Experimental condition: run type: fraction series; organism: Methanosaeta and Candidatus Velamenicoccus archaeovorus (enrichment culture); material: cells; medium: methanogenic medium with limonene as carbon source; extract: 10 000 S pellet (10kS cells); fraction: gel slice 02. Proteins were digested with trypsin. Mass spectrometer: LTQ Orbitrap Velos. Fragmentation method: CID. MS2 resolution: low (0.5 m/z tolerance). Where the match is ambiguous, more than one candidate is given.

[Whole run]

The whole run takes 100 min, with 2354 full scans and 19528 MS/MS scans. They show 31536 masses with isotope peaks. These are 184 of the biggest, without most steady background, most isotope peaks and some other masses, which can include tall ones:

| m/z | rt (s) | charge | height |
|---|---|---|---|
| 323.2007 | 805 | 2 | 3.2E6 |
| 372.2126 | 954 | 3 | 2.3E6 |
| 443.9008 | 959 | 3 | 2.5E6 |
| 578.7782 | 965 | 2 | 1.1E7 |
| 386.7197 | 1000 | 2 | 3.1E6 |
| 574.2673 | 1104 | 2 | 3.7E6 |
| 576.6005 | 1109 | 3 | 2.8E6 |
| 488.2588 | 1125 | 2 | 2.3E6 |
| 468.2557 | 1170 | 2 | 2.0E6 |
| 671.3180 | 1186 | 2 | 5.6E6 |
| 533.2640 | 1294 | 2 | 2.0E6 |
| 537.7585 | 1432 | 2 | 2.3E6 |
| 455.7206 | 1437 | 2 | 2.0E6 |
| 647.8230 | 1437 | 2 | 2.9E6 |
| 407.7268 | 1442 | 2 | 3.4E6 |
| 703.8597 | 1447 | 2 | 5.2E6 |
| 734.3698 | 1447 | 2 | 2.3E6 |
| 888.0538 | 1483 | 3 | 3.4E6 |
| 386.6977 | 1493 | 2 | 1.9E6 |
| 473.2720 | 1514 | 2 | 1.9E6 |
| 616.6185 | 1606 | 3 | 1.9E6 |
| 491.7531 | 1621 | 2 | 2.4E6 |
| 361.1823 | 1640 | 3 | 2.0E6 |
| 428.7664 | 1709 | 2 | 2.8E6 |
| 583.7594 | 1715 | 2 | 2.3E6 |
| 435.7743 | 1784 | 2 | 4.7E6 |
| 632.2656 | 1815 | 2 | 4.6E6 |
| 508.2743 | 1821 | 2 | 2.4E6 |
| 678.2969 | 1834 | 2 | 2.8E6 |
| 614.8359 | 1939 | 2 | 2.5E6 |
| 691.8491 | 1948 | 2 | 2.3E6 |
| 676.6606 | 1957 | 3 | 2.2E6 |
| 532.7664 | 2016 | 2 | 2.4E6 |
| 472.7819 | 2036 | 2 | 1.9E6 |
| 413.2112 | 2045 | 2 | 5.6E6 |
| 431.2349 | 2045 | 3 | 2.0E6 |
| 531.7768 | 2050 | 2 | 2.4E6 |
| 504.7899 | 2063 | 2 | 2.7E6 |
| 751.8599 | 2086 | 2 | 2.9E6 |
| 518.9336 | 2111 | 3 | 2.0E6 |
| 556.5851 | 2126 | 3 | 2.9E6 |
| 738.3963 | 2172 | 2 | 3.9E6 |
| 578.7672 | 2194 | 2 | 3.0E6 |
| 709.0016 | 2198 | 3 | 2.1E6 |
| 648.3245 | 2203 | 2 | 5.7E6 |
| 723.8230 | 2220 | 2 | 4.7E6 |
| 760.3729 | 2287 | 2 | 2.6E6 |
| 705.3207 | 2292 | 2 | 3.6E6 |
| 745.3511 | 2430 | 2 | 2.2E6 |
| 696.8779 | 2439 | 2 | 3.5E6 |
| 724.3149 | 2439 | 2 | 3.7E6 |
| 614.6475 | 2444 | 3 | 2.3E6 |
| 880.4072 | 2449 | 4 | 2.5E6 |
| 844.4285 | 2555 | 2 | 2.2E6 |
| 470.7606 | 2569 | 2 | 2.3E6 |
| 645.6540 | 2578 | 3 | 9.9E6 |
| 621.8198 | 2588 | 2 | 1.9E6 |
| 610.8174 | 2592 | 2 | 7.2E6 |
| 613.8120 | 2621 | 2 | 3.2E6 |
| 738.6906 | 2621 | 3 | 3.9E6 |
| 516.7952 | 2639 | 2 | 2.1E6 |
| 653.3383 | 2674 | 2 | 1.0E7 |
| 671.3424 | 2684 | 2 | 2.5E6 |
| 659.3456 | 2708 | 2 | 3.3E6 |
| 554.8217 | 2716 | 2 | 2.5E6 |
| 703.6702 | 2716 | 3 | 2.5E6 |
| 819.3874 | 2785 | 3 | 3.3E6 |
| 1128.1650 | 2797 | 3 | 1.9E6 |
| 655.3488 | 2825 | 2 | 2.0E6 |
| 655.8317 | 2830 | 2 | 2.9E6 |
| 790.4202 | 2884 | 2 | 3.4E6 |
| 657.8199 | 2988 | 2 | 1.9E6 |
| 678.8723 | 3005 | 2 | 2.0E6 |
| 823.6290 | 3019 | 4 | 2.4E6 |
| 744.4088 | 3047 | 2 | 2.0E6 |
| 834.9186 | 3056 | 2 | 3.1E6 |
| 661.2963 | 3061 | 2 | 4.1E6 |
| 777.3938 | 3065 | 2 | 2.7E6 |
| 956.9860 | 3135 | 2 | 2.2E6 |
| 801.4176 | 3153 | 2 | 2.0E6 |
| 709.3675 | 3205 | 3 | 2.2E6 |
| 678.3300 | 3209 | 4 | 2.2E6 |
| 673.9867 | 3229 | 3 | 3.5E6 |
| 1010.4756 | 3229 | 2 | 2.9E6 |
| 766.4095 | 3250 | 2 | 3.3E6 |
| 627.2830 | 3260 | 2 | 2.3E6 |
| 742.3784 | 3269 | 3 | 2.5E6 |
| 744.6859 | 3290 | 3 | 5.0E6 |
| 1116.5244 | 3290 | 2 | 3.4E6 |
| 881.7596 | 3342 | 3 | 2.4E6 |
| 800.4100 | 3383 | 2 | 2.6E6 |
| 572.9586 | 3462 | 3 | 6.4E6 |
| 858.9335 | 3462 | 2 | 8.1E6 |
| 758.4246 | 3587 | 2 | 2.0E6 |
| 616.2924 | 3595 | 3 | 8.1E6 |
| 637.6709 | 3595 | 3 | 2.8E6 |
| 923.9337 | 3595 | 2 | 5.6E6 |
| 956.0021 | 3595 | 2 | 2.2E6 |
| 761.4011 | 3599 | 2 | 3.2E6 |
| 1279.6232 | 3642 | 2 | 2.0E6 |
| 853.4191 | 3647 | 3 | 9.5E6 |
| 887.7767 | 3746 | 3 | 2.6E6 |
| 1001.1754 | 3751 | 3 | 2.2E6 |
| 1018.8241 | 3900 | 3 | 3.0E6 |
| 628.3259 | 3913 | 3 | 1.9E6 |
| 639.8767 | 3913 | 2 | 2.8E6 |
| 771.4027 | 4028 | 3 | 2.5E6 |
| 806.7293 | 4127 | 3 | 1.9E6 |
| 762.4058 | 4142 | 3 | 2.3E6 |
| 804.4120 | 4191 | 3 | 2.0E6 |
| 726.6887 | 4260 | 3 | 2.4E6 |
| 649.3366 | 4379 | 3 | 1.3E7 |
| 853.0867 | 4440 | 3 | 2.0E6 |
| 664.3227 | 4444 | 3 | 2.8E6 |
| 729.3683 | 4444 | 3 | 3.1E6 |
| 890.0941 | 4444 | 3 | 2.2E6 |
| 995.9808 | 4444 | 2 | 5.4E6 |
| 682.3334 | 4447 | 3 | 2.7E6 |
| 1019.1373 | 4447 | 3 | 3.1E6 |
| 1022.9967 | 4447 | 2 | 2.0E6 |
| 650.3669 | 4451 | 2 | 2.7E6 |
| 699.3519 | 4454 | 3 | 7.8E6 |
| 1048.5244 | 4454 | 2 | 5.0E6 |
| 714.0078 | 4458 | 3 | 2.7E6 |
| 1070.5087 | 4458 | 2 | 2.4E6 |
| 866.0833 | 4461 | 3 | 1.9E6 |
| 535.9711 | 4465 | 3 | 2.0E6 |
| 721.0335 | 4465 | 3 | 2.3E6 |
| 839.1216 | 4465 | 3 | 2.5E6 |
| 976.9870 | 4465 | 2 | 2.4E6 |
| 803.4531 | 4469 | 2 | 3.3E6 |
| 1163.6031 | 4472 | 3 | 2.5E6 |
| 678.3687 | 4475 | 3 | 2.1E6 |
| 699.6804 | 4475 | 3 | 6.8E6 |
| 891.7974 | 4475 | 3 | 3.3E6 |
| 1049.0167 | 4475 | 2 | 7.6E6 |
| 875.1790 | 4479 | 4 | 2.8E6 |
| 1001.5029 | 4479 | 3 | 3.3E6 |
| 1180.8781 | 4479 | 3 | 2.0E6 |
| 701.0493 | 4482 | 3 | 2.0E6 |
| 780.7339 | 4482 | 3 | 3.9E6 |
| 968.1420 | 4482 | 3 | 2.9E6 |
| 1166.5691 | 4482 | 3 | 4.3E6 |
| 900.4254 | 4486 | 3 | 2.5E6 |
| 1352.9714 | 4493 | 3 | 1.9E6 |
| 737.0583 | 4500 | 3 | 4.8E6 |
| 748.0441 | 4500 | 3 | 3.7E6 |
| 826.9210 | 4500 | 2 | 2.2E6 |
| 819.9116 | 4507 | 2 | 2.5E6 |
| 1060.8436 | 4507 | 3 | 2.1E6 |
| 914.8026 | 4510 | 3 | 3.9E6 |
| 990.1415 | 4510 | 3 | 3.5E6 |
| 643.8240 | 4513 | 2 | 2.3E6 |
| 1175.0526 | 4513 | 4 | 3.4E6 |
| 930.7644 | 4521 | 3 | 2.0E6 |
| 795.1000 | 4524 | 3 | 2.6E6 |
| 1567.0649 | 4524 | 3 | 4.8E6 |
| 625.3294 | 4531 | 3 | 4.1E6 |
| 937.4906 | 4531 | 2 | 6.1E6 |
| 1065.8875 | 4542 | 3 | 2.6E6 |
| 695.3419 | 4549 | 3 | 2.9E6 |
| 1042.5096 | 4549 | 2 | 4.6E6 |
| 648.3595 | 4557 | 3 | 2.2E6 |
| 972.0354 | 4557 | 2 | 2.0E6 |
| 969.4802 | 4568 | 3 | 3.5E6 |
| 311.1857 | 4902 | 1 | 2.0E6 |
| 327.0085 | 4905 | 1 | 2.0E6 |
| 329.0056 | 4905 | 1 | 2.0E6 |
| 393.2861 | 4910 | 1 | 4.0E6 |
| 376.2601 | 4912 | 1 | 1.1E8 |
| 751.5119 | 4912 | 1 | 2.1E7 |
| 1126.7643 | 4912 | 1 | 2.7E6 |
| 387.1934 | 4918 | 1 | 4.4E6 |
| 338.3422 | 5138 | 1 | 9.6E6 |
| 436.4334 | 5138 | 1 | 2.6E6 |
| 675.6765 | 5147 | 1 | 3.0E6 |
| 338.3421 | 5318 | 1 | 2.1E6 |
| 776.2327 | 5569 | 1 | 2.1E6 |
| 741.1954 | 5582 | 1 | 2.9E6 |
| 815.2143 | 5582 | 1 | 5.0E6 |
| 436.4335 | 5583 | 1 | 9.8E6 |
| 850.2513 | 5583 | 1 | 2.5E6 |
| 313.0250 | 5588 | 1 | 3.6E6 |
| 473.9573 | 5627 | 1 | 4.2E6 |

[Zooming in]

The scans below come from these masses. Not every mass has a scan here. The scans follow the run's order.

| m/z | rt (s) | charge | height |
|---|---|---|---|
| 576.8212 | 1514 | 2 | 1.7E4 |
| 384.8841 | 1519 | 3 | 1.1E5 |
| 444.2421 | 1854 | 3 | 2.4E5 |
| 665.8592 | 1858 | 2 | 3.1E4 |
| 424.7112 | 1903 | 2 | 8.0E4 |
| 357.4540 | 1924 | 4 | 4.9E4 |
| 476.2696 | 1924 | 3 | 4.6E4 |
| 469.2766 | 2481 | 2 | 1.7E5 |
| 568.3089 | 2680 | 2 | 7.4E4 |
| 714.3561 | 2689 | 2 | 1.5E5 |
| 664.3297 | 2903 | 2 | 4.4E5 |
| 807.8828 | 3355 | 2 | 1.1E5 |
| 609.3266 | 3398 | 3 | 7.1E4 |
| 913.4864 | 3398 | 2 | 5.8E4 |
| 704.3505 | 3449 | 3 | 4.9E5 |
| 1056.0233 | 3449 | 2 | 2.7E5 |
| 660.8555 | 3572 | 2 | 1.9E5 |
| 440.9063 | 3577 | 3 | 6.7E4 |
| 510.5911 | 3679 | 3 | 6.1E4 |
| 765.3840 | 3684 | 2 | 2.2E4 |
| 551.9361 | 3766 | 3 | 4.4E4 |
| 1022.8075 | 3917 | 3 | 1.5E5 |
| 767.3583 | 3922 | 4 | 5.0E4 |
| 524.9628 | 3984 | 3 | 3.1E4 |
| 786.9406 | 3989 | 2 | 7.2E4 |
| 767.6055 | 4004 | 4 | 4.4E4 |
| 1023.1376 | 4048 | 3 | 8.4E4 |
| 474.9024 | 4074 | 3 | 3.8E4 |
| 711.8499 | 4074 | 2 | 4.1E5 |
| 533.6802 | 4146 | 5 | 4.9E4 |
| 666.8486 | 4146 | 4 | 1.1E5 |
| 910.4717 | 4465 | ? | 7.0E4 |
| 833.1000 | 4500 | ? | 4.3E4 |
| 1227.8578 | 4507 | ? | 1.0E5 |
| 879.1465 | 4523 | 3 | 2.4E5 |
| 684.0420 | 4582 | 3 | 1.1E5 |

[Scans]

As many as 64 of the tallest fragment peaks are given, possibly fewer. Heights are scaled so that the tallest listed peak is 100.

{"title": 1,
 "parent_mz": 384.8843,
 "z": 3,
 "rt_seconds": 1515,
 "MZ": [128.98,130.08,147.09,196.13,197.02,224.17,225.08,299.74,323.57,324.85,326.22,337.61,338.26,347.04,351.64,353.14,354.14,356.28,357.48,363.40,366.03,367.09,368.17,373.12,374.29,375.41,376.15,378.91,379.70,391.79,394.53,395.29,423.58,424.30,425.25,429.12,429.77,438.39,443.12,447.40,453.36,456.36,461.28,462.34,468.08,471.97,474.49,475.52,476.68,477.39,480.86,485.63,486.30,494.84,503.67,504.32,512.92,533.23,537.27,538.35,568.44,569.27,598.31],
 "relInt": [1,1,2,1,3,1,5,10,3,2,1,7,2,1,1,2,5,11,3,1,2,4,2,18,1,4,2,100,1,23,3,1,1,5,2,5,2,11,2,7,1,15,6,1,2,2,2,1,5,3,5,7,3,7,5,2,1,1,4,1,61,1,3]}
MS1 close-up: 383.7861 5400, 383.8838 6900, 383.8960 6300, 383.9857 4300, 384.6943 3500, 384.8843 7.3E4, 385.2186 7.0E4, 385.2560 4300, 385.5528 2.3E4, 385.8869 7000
Rank 1: QLEALHNSLK
How sure: high
Could also be: none
Peak annotations: y5^2 299.74, y6^2 356.28, p-H2O^3 378.91, y7^2 391.79, b8-H2O^2 438.39, y8^2 456.36, y4 461.28, y4 iso1 462.34, y5 598.31

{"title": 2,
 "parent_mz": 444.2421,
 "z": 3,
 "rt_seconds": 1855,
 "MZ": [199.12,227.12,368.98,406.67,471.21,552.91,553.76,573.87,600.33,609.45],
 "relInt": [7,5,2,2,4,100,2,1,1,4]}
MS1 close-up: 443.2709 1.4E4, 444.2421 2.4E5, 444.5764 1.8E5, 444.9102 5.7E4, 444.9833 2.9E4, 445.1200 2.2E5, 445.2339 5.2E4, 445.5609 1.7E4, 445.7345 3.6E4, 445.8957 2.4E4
Rank 1: LIYEAQHLTSR
How sure: fairly high
Could also be: none
Peak annotations: a2 199.12, b2 227.12, y8^2 471.21, y9^2 552.91, y10^2 609.45

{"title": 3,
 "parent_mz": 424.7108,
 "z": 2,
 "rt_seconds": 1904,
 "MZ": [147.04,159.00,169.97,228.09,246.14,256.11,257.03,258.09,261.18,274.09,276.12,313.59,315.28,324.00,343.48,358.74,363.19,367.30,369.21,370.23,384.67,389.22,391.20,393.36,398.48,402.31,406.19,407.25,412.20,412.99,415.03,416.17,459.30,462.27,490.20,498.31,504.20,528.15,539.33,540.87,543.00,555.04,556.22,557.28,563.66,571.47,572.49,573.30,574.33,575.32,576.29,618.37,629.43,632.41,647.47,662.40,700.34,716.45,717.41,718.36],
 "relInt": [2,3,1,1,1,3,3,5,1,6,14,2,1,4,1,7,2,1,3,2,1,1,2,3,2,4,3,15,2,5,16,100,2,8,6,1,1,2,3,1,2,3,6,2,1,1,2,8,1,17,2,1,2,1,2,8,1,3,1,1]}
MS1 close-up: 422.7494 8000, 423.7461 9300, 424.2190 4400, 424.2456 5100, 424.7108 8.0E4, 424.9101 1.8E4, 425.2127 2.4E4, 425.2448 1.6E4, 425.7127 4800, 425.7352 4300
Rank 1: WSIADEK
How sure: high
Could also be: none
Peak annotations: b2-H2O 256.11, y2-H2O 258.09, b2 274.09, y2 276.12, b3-H2O 369.21, y4 462.27, b5 573.30, b5 iso1 574.33, y5 575.32, y5 iso1 576.29, y6 662.40

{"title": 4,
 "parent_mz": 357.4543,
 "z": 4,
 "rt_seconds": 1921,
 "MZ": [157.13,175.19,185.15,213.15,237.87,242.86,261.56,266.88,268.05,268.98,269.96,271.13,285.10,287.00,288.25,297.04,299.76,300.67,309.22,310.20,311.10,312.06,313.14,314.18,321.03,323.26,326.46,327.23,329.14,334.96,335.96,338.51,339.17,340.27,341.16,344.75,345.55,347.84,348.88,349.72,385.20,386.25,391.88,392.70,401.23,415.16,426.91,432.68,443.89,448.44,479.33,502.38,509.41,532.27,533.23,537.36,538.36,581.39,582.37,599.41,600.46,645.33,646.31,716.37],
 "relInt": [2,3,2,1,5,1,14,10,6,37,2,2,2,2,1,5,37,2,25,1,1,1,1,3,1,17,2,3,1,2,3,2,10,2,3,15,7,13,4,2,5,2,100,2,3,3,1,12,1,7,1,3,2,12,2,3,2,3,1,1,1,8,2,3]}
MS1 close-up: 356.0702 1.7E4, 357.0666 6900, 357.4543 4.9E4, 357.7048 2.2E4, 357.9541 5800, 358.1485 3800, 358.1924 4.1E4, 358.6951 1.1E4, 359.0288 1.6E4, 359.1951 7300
Rank 1: MRDELALGRPLR
How sure: high
Could also be: none
Peak annotations: y1 175.19, y7^3 261.56, b4^2 266.88, y5^2 299.76, b5^2 323.26, y7^2 391.88, b7^2 415.16, y11^3 432.68, y8^2 448.44, b4 532.27, b4 iso1 533.23, y5-NH3 581.39, y5-NH3 iso1 582.37, b5 645.33, b5 iso1 646.31, b6 716.37

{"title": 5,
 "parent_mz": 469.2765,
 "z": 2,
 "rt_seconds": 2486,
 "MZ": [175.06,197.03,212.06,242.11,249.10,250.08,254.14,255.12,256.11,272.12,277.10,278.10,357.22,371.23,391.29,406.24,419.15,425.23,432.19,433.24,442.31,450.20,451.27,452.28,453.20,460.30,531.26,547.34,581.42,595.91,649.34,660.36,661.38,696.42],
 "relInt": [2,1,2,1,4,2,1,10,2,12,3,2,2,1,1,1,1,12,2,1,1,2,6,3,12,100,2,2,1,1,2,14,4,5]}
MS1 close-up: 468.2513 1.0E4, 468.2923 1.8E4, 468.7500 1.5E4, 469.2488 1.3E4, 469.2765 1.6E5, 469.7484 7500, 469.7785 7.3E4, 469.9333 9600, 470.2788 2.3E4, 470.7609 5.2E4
Rank 1: QLDIPVPR
How sure: high
Could also be: none
Peak annotations: y2-NH3 255.12, y2 272.12, y4-NH3 451.27, b4-NH3 453.20, p-H2O^2 460.30, y6 696.42

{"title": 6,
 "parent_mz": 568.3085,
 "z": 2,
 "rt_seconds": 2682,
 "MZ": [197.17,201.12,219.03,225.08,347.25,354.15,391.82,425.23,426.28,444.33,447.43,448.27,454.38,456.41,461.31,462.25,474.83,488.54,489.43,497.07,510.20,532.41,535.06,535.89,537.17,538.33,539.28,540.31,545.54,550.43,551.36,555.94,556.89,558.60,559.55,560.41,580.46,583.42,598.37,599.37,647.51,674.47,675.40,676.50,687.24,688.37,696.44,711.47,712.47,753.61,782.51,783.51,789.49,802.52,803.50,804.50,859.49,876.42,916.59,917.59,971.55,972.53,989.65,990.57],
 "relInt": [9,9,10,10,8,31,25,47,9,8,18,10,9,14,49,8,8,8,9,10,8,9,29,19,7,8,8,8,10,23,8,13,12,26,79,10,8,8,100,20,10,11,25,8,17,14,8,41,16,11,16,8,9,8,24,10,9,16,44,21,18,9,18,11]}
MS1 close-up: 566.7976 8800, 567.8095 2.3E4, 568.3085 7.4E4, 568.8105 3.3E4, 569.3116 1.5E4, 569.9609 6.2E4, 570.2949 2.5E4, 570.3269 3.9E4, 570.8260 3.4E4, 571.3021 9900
Against scan 1, this peptide measures about 17.03 Da lighter. Recurring here: that scan's y4, y5, y7^2 and y8^2.
Rank 1: [Gln->pyro-Glu]-QLEALHNSLK
How sure: high
Could also be: none
Peak annotations: a2 197.17, b2 225.08, y3 347.25, b3 354.15, y7^2 391.82, b4 425.23, b4 iso1 426.28, y4-NH3 444.33, y8^2 456.41, y4 461.31, y4 iso1 462.25, b5 538.33, p-H2O^2 559.55, y5-H2O 580.46, y5 598.37, y5 iso1 599.37, b6 675.40, b6 iso1 676.50, y6 711.47, y6 iso1 712.47, y7 782.51, y7 iso1 783.51, b7 789.49, b8-NH3 859.49, b8 876.42, b9-H2O 971.55, b9 989.65, b9 iso1 990.57

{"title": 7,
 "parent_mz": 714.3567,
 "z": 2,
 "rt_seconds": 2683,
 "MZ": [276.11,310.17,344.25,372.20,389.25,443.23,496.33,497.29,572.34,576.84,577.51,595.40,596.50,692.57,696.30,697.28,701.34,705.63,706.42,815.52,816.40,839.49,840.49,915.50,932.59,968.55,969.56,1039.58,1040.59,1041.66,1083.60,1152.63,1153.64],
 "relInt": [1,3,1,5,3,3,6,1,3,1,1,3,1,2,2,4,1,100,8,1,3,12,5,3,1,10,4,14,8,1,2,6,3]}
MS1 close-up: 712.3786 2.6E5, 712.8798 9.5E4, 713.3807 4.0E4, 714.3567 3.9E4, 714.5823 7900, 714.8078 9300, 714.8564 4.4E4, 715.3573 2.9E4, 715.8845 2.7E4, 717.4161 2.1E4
Rank 1: QFIAEEDVSVYK
How sure: high
Could also be: none
Peak annotations: y2 310.17, b3-NH3 372.20, b3 389.25, b4-NH3 443.23, y4 496.33, y4 iso1 497.29, b5-NH3 572.34, y5 595.40, y5 iso1 596.50, b6-NH3 701.34, p-H2O^2 705.63, b7-NH3 816.40, y7 839.49, y7 iso1 840.49, b8-NH3 915.50, y8 968.55, y8 iso1 969.56, y9 1039.58, y9 iso1 1040.59, y10 1152.63, y10 iso1 1153.64

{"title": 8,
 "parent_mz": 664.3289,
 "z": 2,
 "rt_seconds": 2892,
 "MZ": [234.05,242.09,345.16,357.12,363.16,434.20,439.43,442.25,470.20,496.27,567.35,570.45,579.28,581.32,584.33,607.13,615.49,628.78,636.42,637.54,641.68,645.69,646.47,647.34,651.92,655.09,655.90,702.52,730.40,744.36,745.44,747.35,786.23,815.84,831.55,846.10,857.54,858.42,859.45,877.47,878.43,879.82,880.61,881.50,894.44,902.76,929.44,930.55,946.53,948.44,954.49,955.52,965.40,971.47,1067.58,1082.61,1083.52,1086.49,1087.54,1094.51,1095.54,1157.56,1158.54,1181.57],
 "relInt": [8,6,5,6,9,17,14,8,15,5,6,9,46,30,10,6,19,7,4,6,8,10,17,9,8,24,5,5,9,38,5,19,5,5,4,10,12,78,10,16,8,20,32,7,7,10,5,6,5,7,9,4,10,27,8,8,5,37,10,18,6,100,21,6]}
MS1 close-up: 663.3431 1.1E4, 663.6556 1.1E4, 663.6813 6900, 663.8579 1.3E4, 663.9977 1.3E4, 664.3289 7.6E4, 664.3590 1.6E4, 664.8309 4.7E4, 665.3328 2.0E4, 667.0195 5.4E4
Rank 1: AVADLNYFAESK
How sure: high
Could also be: none
Peak annotations: y2 234.05, b3 242.09, y3-H2O 345.16, b4 357.12, y3 363.16, y4 434.20, a5 442.25, b5 470.20, b6-NH3 567.35, y10-H2O^2 570.45, y10^2 579.28, y5 581.32, b6 584.33, y11^2 628.78, b7-NH3 730.40, y6 744.36, y6 iso1 745.44, b7 747.35, y7 858.42, y7 iso1 859.45, b8-NH3 877.47, b8-NH3 iso1 878.43, b8 894.44, b9-NH3 948.44, y8-NH3 954.49, y8-NH3 iso1 955.52, b9 965.40, y8 971.47, y9 1086.49, y9 iso1 1087.54, b10 1094.51, b10 iso1 1095.54, y10 1157.56, y10 iso1 1158.54, b11 1181.57

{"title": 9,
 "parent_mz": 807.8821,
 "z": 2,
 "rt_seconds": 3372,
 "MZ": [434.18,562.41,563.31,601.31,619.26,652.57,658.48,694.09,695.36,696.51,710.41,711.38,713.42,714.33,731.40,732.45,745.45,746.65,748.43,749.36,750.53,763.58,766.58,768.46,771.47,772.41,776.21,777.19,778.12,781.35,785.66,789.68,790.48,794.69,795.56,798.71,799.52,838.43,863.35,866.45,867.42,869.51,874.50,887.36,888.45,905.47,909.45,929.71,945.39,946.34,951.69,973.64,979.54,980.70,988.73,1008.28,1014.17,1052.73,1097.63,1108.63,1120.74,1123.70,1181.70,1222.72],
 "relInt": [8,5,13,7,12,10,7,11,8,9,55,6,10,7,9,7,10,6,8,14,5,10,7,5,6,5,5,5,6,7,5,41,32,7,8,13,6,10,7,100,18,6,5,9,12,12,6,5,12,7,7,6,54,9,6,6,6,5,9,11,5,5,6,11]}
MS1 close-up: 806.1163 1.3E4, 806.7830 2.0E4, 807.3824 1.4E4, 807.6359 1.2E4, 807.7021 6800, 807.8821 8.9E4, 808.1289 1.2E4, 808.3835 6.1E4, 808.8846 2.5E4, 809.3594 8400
Rank 1: FGSTNEIGVFEMGAR
How sure: high
Could also be: none
Peak annotations: y4 434.18, y5 563.31, b6-NH3 619.26, y6 710.41, y6 iso1 711.38, b7-H2O 731.40, b7 749.36, b7 iso1 750.53, y8 866.45, y8 iso1 867.42, b9-NH3 888.45, b9 905.47, y9 979.54, y9 iso1 980.70, y10 1108.63, b11 1181.70, y11 1222.72

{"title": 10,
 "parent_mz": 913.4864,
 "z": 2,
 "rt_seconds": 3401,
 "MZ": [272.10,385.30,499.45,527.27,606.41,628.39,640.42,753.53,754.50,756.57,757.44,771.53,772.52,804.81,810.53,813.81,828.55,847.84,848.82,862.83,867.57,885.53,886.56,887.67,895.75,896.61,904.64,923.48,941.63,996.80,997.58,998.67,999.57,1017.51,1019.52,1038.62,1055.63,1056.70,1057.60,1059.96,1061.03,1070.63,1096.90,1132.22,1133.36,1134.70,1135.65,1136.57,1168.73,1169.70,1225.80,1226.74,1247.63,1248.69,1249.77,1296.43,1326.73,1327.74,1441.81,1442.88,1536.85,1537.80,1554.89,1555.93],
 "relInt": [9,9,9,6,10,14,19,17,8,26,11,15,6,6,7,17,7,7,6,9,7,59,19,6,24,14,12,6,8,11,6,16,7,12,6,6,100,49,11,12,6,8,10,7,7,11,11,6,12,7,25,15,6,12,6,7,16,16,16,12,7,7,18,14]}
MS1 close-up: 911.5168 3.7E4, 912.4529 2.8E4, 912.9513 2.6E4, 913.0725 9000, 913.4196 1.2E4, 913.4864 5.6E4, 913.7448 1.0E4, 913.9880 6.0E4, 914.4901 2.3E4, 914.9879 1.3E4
Rank 1: ISIADTGIGIEQENLPR
How sure: high
Could also be: none
Peak annotations: y3 or b4 385.30, y4 499.45, y5 628.39, b7-H2O 640.42, b8-H2O 753.53, y6 756.57, y6 iso1 757.44, b8 771.53, b8 iso1 772.52, b9-H2O 810.53, y15^2 813.81, b9 828.55, y7-H2O 867.57, y7 885.53, y7 iso1 886.56, p-H2O^2 904.64, b10-H2O 923.48, b10 941.63, y8 998.67, y8 iso1 999.57, y9-NH3 1038.62, y9 1055.63, y9 iso1 1056.70, b11 1070.63, y10 1168.73, y10 iso1 1169.70, y11 1225.80, y11 iso1 1226.74, y12 1326.73, y13 or b14 1441.81, b15-H2O 1536.85, b15 1554.89, b15 iso1 1555.93

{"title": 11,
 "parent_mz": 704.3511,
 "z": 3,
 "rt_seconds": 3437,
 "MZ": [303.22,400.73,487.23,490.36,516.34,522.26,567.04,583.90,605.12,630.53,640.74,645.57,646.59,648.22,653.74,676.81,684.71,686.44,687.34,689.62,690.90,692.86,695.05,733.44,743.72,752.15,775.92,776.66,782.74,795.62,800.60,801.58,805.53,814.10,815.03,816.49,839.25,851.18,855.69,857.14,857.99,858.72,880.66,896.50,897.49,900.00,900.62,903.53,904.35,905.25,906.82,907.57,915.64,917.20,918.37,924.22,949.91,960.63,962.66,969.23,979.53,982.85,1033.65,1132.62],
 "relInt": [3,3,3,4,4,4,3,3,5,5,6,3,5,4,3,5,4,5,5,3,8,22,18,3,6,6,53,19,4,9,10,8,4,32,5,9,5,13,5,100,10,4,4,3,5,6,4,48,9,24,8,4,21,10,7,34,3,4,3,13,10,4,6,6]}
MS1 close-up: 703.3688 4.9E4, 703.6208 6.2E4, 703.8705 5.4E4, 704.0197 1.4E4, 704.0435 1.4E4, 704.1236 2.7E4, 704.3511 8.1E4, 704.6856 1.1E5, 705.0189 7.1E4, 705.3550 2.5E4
Rank 1: TYSGLSPVIDVYDANNVQR
How sure: high
Could also be: none
Peak annotations: y2 303.22, y4 516.34, b5 522.26, y13^2 752.15, y14^2 795.62, b8 805.53, y7 816.49, y16^2 880.66, b17^2 905.25, y17^2 924.22, b18^2 969.23, y8 979.53, b10 1033.65, b11 1132.62

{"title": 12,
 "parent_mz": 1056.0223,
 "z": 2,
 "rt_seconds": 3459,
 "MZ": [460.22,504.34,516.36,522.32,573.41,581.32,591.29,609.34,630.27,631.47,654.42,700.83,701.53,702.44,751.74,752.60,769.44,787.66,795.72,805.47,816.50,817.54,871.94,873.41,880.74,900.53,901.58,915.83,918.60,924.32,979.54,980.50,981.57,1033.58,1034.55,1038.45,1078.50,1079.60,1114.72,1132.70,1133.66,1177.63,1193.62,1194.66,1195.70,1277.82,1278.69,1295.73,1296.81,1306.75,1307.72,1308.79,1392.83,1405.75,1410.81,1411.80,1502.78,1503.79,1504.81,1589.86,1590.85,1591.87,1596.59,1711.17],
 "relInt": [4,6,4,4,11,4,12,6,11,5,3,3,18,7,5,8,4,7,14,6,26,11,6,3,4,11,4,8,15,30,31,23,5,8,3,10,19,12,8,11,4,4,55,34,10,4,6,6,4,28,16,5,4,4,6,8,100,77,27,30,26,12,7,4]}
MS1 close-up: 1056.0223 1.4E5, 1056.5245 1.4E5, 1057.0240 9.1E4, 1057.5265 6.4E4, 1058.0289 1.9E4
The same neutral mass as scan 11, in a different charge state and at about the same time. The peaks in common include scan 11's b10, b11, y4, y7, y8, y14^2, y16^2 and y17^2.
Rank 1: TYSGLSPVIDVYDANNVQR
How sure: high
Could also be: none
Peak annotations: b5-H2O 504.34, y4 516.36, b5 522.32, a6 581.32, b6-H2O 591.29, b6 609.34, y5 630.27, y6 701.53, y6 iso1 702.44, y14^2 795.72, b8 805.47, y7 816.50, y7 iso1 817.54, y16^2 880.74, b9-H2O 900.53, b9 918.60, y17^2 924.32, y8 979.54, y8 iso1 980.50, b10 1033.58, b10 iso1 1034.55, y9 1078.50, y9 iso1 1079.60, b11-H2O 1114.72, b11 1132.70, b11 iso1 1133.66, y10 1193.62, y10 iso1 1194.66, b12-H2O 1277.82, b12-NH3 1278.69, b12 1295.73, b12 iso1 1296.81, y11 1306.75, y11 iso1 1307.72, b13-H2O 1392.83, y12 1405.75, b13 1410.81, y13 1502.78, y13 iso1 1503.79, y14 1589.86, y14 iso1 1590.85

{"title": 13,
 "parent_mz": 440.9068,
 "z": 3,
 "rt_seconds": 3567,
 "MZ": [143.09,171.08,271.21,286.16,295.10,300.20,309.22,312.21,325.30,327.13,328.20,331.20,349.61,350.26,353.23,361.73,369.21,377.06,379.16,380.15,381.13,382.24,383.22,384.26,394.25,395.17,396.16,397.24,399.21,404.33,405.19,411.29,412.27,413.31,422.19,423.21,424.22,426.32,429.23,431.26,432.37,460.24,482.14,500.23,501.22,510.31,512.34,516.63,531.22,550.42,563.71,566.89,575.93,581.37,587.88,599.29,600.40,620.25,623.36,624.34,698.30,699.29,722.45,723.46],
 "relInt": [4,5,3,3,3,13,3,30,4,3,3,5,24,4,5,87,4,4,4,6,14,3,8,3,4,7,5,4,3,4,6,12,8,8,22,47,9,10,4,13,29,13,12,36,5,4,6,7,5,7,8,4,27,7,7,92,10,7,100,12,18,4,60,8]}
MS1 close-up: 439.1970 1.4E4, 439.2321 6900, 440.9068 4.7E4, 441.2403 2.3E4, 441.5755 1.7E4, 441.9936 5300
Rank 1: GLEEAVVYEALK
How sure: high
Could also be: none
Peak annotations: a2 143.09, b2 171.08, b3 300.20, y5^2 312.21, y3 331.20, b7^2 349.61, y6^2 361.73, y7^2 411.29, b8-H2O^2 422.19, b4 429.23, b8^2 431.26, y4 460.24, b5-H2O 482.14, b5 500.23, b5 iso1 501.22, y10^2 575.93, b6 599.29, b6 iso1 600.40, y5 623.36, y5 iso1 624.34, b7 698.30, b7 iso1 699.29, y6 722.45, y6 iso1 723.46

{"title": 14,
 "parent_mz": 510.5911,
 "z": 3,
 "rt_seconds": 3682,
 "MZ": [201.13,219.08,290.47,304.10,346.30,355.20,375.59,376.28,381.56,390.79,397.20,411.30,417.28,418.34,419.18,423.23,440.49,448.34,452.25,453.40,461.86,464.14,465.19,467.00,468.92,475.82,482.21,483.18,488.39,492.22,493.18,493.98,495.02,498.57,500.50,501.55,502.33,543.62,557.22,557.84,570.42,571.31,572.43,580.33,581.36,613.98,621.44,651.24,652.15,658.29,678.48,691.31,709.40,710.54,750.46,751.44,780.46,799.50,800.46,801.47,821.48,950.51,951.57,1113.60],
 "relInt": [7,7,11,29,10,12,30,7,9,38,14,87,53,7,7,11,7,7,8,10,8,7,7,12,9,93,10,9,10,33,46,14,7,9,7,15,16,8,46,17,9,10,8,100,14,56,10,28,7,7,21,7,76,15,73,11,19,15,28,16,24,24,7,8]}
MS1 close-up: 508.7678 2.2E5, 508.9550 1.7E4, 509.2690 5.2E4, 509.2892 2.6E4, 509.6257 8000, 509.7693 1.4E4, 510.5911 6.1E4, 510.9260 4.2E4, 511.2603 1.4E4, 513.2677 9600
Rank 1: DHAVLDVAEYLER
How sure: high
Could also be: none
Peak annotations: y2 304.10, y5^2 355.20, b7^2 375.59, y6^2 390.79, b8^2 411.30, y3 417.28, y3 iso1 418.34, b4 423.23, y7^2 440.49, b9^2 475.82, b10^2 557.22, y4 580.33, y4 iso1 581.36, b11^2 613.98, b6 651.24, b6 iso1 652.15, b12^2 678.48, y5-H2O 691.31, y5 709.40, y5 iso1 710.54, b7 750.46, b7 iso1 751.44, y6 780.46, b8 821.48, b9 950.51, b9 iso1 951.57, b10 1113.60

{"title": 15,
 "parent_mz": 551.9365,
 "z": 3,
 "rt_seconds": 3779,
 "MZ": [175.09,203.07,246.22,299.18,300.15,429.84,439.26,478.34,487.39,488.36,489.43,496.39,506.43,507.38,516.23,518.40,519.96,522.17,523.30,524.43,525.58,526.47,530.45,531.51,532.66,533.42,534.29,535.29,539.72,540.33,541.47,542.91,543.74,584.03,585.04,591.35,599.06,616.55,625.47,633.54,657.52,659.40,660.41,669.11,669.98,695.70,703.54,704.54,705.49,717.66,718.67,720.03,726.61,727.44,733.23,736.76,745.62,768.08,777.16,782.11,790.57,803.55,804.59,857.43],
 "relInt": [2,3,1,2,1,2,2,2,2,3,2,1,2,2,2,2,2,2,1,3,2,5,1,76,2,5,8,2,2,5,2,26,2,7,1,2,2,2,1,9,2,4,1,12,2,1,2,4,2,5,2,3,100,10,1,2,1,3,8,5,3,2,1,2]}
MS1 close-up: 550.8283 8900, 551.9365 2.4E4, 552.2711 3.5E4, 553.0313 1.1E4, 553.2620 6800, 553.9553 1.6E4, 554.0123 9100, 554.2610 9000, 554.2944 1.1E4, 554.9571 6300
Rank 1: TTDAVDNFMYHVLK
How sure: high
Could also be: none
Peak annotations: b2 203.07, b5 488.36, y8^2 526.47, y9^2 584.03, y10^2 633.54, y5 659.40, y5 iso1 660.41, y11^2 669.11, y12^2 726.61, y13^2 777.16, y6 790.57

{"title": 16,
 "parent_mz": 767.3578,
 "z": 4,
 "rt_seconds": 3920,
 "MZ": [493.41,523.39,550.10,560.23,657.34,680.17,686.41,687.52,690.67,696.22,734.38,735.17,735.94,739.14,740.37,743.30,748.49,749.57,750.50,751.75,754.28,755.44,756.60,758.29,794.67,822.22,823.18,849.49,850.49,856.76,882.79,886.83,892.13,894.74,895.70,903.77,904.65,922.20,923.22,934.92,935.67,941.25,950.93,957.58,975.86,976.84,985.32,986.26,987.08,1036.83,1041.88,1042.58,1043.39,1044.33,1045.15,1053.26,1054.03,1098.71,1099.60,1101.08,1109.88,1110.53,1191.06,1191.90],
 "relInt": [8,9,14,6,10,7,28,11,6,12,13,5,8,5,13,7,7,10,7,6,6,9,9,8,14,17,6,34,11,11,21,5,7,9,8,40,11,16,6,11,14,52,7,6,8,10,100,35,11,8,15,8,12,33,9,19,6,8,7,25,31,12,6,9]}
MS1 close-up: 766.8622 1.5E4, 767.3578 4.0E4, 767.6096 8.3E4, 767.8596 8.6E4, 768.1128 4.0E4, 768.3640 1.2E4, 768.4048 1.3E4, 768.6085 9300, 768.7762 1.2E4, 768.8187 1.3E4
Rank 1: FVYSSSENAIYYLNGHDGSLYYTGFAK
How sure: high
Could also be: none
Peak annotations: y5 523.39, y17^3 657.34, y6 686.41, y6 iso1 687.52, y20^3 or y14-H2O^2 756.60, y15^2 822.22, y7 849.49, y7 iso1 850.49, y16^2 903.77, y25^3 941.25, y17^2 or b9 985.32, y18^2 1041.88, b19^2 1053.26, b10 1098.71, b20^2 1109.88, b21^2 1191.06

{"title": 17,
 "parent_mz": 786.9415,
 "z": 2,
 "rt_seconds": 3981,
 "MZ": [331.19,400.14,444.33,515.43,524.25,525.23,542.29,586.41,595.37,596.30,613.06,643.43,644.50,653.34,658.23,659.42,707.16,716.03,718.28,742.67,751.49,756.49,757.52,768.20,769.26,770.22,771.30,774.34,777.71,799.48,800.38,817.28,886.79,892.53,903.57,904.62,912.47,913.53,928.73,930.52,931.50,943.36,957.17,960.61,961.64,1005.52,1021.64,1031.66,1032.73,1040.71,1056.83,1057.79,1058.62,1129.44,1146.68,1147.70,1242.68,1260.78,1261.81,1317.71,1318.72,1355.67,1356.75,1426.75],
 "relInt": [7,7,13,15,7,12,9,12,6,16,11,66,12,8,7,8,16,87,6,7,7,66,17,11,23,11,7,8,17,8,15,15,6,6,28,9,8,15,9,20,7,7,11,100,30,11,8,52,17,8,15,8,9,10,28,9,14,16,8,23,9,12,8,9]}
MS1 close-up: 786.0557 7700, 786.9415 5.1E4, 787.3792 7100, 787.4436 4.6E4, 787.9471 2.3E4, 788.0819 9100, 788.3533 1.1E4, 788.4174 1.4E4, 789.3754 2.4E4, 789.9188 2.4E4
Rank 1: AALGNDAGFLGAALLAK
How sure: high
Could also be: none
Peak annotations: y3 331.19, y4 444.33, y5 515.43, b6-H2O 524.25, b6-NH3 525.23, b6 542.29, y6 586.41, b7-H2O 595.37, b7-NH3 596.30, y7 643.43, y7 iso1 644.50, b8-NH3 653.34, y14^2 659.42, y15^2 716.03, y16^2 751.49, y8 756.49, y8 iso1 757.52, b9-H2O 799.48, b9-NH3 800.38, b9 817.28, y9 903.57, y9 iso1 904.62, b10-H2O 912.47, b10-NH3 913.53, b10 930.52, b10 iso1 931.50, y10 960.61, y10 iso1 961.64, y11 1031.66, y11 iso1 1032.73, b12 1058.62, b13 1129.44, y12 1146.68, y12 iso1 1147.70, b14 1242.68, y13 1260.78, y13 iso1 1261.81, y14 1317.71, y14 iso1 1318.72, b15 1355.67, b15 iso1 1356.75, b16 1426.75

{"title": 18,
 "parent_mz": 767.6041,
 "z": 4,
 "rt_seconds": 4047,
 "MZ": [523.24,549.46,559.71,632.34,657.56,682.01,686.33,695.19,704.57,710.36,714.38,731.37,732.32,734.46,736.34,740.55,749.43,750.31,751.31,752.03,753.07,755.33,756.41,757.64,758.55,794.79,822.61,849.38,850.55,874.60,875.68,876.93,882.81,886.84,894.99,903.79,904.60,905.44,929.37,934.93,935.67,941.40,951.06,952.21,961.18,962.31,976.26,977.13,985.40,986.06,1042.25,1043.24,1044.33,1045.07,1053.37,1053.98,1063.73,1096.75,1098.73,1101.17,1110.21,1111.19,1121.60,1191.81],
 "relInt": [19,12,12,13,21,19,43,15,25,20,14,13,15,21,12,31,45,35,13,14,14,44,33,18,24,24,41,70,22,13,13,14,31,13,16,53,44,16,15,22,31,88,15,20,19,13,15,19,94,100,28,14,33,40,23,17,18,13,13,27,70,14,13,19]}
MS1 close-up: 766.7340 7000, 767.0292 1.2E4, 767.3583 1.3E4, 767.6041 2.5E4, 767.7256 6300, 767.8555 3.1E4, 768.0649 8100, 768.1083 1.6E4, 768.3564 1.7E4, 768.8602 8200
Compared with scan 16, the neutral mass is about 0.99 Da heavier. Recurring here: that scan's b20^2, y5, y6, y7, y15^2, y16^2, y18^2 and y25^3.
Rank 1: FVYSSSENAIYYLN[Deamidated]GHDGSLYYTGFAK
How sure: medium
Could also be: none
Peak annotations: y5 523.24, y6 686.33, y15^2 822.61, y7 849.38, y7 iso1 850.55, y16^2 903.79, y25^3 941.40, b9 or y17^2 985.40, y18^2 1042.25, b19^2 1053.37, b20^2 1110.21, b21^2 1191.81

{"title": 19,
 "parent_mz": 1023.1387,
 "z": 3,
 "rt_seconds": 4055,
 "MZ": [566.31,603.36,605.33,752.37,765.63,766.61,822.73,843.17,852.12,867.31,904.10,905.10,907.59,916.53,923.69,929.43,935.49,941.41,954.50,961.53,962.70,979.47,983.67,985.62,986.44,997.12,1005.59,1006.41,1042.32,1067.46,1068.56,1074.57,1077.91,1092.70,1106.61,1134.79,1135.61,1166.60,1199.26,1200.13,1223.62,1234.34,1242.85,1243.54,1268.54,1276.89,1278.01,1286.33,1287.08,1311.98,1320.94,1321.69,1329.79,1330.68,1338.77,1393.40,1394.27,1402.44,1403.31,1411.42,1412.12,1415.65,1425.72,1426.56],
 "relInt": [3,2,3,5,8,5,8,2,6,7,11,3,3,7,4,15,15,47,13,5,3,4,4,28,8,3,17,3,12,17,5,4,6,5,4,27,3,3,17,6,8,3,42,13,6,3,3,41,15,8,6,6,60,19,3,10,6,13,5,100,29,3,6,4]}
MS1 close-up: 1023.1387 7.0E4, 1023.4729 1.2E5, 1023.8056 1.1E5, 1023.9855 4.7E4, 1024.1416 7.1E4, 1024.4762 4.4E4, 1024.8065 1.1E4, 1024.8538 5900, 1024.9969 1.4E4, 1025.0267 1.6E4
Relative to scan 16, this peptide measures about 0.99 Da heavier. Recurring here: scan 16's y16^2, y18^2 and y25^3.
Rank 1: FVYSSSENAIYYLN[Deamidated]GHDGSLYYTGFAK
How sure: fairly high
Could also be: none
Peak annotations: b5-H2O 566.31, y14^2 765.63, y15^2 822.73, y16^2 904.10, y25^3 941.41, y17^2 or b9 985.62, y18^2 1042.32, y10 1106.61, y20^2 1134.79, y21^2 1199.26, y22^2 1242.85, b11-H2O 1243.54, y23^2 1286.33, y24^2 1329.79, y25^2 1411.42, y13 1415.65, b25^2 1425.72

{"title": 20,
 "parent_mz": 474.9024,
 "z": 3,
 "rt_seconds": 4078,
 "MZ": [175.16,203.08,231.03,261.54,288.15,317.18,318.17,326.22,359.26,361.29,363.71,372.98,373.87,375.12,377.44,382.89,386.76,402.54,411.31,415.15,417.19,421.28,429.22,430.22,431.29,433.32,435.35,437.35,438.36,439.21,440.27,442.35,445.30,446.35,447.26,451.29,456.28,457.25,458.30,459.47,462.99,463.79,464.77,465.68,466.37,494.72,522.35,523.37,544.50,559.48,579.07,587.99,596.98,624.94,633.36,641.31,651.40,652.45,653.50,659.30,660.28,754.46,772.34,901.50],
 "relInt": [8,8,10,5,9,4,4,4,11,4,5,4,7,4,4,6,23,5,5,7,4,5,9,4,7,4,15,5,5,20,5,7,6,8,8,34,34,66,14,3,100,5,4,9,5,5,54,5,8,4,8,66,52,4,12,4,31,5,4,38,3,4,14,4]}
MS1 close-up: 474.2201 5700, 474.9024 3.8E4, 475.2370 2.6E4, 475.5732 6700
Rank 1: VMSPDELESFLR
How sure: high
Could also be: none
Peak annotations: y1 175.16, b2 231.03, y2 288.15, y6^2 382.89, b7^2 386.76, b4 415.15, y3 435.35, b8^2 451.29, b9^2 494.72, y4 522.35, y4 iso1 523.37, y9-H2O^2 544.50, y10-H2O^2 587.99, y10^2 596.98, y5-H2O 633.36, b6-H2O 641.31, y5 651.40, y5 iso1 652.45, b6 659.30, b6 iso1 660.28, b7 772.34, b8 901.50

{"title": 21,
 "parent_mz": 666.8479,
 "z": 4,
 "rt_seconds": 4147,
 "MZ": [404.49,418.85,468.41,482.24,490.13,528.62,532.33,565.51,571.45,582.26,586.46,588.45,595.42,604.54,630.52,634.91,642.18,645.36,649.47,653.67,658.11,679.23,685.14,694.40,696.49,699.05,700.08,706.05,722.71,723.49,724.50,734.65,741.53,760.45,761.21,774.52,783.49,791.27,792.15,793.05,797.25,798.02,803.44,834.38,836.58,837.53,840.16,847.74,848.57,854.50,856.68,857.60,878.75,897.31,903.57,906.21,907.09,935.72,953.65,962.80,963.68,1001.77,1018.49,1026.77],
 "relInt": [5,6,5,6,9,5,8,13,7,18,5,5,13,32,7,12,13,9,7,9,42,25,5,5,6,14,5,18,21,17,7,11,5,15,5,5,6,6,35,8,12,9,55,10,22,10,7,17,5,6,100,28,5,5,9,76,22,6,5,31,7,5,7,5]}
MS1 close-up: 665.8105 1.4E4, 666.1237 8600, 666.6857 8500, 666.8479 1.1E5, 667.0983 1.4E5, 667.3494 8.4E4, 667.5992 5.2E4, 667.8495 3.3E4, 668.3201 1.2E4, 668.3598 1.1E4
Rank 1: EKELLQIVEDAHKIDEELQQEK
How sure: high
Could also be: none
Peak annotations: b4-H2O 482.24, y12^3 490.13, y4 532.33, b5-H2O 595.42, y15^3 604.54, b11^2 634.91, y16^3 642.18, y5 645.36, y11^2 699.05, y18^3 722.71, y12^2 734.65, b6 741.53, y19^3 760.45, y6 774.52, y13^2 792.15, b20^3 or y20-H2O^3 797.25, y20^3 803.44, b7-H2O 836.58, b7-H2O iso1 837.53, b7 854.50, y14^2 856.68, y7 903.57, y15^2 906.21, y16^2 962.80, y8 1018.49

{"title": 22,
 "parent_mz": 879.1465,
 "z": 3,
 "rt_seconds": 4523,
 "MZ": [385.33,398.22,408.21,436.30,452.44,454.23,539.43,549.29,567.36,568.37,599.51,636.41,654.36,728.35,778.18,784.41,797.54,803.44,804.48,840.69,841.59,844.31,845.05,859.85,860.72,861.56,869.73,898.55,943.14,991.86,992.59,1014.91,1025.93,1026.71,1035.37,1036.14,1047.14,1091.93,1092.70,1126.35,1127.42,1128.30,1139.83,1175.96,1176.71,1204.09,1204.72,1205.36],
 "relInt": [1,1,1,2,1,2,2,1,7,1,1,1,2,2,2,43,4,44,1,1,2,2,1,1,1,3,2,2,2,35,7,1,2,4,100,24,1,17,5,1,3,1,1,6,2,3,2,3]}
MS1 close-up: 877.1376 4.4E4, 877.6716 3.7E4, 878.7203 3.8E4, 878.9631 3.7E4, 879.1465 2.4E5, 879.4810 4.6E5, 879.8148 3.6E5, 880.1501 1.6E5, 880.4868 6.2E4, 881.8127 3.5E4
Rank 1: DLGPAISPFNSFLHLQGLETLPLR
How sure: high
Could also be: none
Peak annotations: b5-H2O 436.30, b5 454.23, a6 539.43, b6 567.36, b6 iso1 568.37, y21^3 784.41, y22^3 803.44, y7 841.59, y17^2 991.86, y9 1026.71, y18^2 1035.37, y19^2 1091.93, y20^2 1127.42, y21^2 1175.96, y22^2 1204.09

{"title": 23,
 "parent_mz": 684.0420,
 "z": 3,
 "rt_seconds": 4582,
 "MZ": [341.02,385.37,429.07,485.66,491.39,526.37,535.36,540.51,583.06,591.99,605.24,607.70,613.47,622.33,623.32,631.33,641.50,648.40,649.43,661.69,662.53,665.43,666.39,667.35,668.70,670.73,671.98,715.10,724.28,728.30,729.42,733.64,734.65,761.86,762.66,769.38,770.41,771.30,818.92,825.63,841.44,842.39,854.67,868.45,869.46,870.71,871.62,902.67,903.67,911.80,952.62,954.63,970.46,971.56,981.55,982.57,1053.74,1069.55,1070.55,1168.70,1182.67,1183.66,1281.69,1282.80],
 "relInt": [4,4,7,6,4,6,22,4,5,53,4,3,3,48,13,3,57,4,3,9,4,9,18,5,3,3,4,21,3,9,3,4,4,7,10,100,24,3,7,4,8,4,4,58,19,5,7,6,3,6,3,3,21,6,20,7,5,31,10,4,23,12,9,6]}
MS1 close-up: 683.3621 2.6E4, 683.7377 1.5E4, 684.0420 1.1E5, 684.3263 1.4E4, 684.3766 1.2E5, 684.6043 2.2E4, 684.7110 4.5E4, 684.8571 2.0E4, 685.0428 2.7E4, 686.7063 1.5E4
Rank 1: VEDLTGLLEVLVFPNTYK
How sure: fairly high
Could also be: none
Peak annotations: y8^2 491.39, b10^2 535.36, b11^2 591.99, y5 622.33, y5 iso1 623.32, b12^2 641.50, y11^2 661.69, b13^2 715.10, b7 728.30, b7 iso1 729.42, y6 769.38, y6 iso1 770.41, b8 841.44, b8 iso1 842.39, y7 868.45, y7 iso1 869.46, b9 970.46, b9 iso1 971.56, y8 981.55, y8 iso1 982.57, b10 1069.55, b10 iso1 1070.55, b11 1182.67, b11 iso1 1183.66, b12 1281.69, b12 iso1 1282.80

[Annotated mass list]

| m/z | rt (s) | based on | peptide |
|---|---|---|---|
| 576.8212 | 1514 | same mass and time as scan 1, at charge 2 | QLEALHNSLK |
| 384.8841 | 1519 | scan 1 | QLEALHNSLK |
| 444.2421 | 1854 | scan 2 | LIYEAQHLTSR |
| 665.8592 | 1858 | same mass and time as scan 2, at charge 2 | LIYEAQHLTSR |
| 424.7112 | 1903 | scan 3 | WSIADEK |
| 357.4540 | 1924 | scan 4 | MRDELALGRPLR |
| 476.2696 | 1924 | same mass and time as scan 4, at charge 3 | MRDELALGRPLR |
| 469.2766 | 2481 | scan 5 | QLDIPVPR |
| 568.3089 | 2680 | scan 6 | [Gln->pyro-Glu]-QLEALHNSLK |
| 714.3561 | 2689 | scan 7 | QFIAEEDVSVYK |
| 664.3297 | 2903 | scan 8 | AVADLNYFAESK |
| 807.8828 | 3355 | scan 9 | FGSTNEIGVFEMGAR |
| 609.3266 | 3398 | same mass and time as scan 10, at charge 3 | ISIADTGIGIEQENLPR |
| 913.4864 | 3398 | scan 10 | ISIADTGIGIEQENLPR |
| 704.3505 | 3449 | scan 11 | TYSGLSPVIDVYDANNVQR |
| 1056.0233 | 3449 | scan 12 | TYSGLSPVIDVYDANNVQR |
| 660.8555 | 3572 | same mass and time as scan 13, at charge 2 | GLEEAVVYEALK |
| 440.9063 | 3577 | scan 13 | GLEEAVVYEALK |
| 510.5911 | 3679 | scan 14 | DHAVLDVAEYLER |
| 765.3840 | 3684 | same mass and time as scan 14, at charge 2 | DHAVLDVAEYLER |
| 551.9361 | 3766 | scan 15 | TTDAVDNFMYHVLK |
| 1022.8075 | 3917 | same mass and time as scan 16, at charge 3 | FVYSSSENAIYYLNGHDGSLYYTGFAK |
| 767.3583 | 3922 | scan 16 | FVYSSSENAIYYLNGHDGSLYYTGFAK |
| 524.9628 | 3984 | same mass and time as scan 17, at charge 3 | AALGNDAGFLGAALLAK |
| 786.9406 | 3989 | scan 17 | AALGNDAGFLGAALLAK |
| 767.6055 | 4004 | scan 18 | FVYSSSENAIYYLN[Deamidated]GHDGSLYYTGFAK (uncertain) |
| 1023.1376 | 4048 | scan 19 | FVYSSSENAIYYLN[Deamidated]GHDGSLYYTGFAK |
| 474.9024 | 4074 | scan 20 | VMSPDELESFLR |
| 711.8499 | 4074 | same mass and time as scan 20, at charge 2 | VMSPDELESFLR |
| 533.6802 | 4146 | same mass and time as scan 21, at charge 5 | EKELLQIVEDAHKIDEELQQEK |
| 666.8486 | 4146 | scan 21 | EKELLQIVEDAHKIDEELQQEK |
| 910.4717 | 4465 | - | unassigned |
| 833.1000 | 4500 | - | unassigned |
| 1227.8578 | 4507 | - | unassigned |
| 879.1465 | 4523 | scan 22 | DLGPAISPFNSFLHLQGLETLPLR |
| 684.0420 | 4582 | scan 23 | VEDLTGLLEVLVFPNTYK |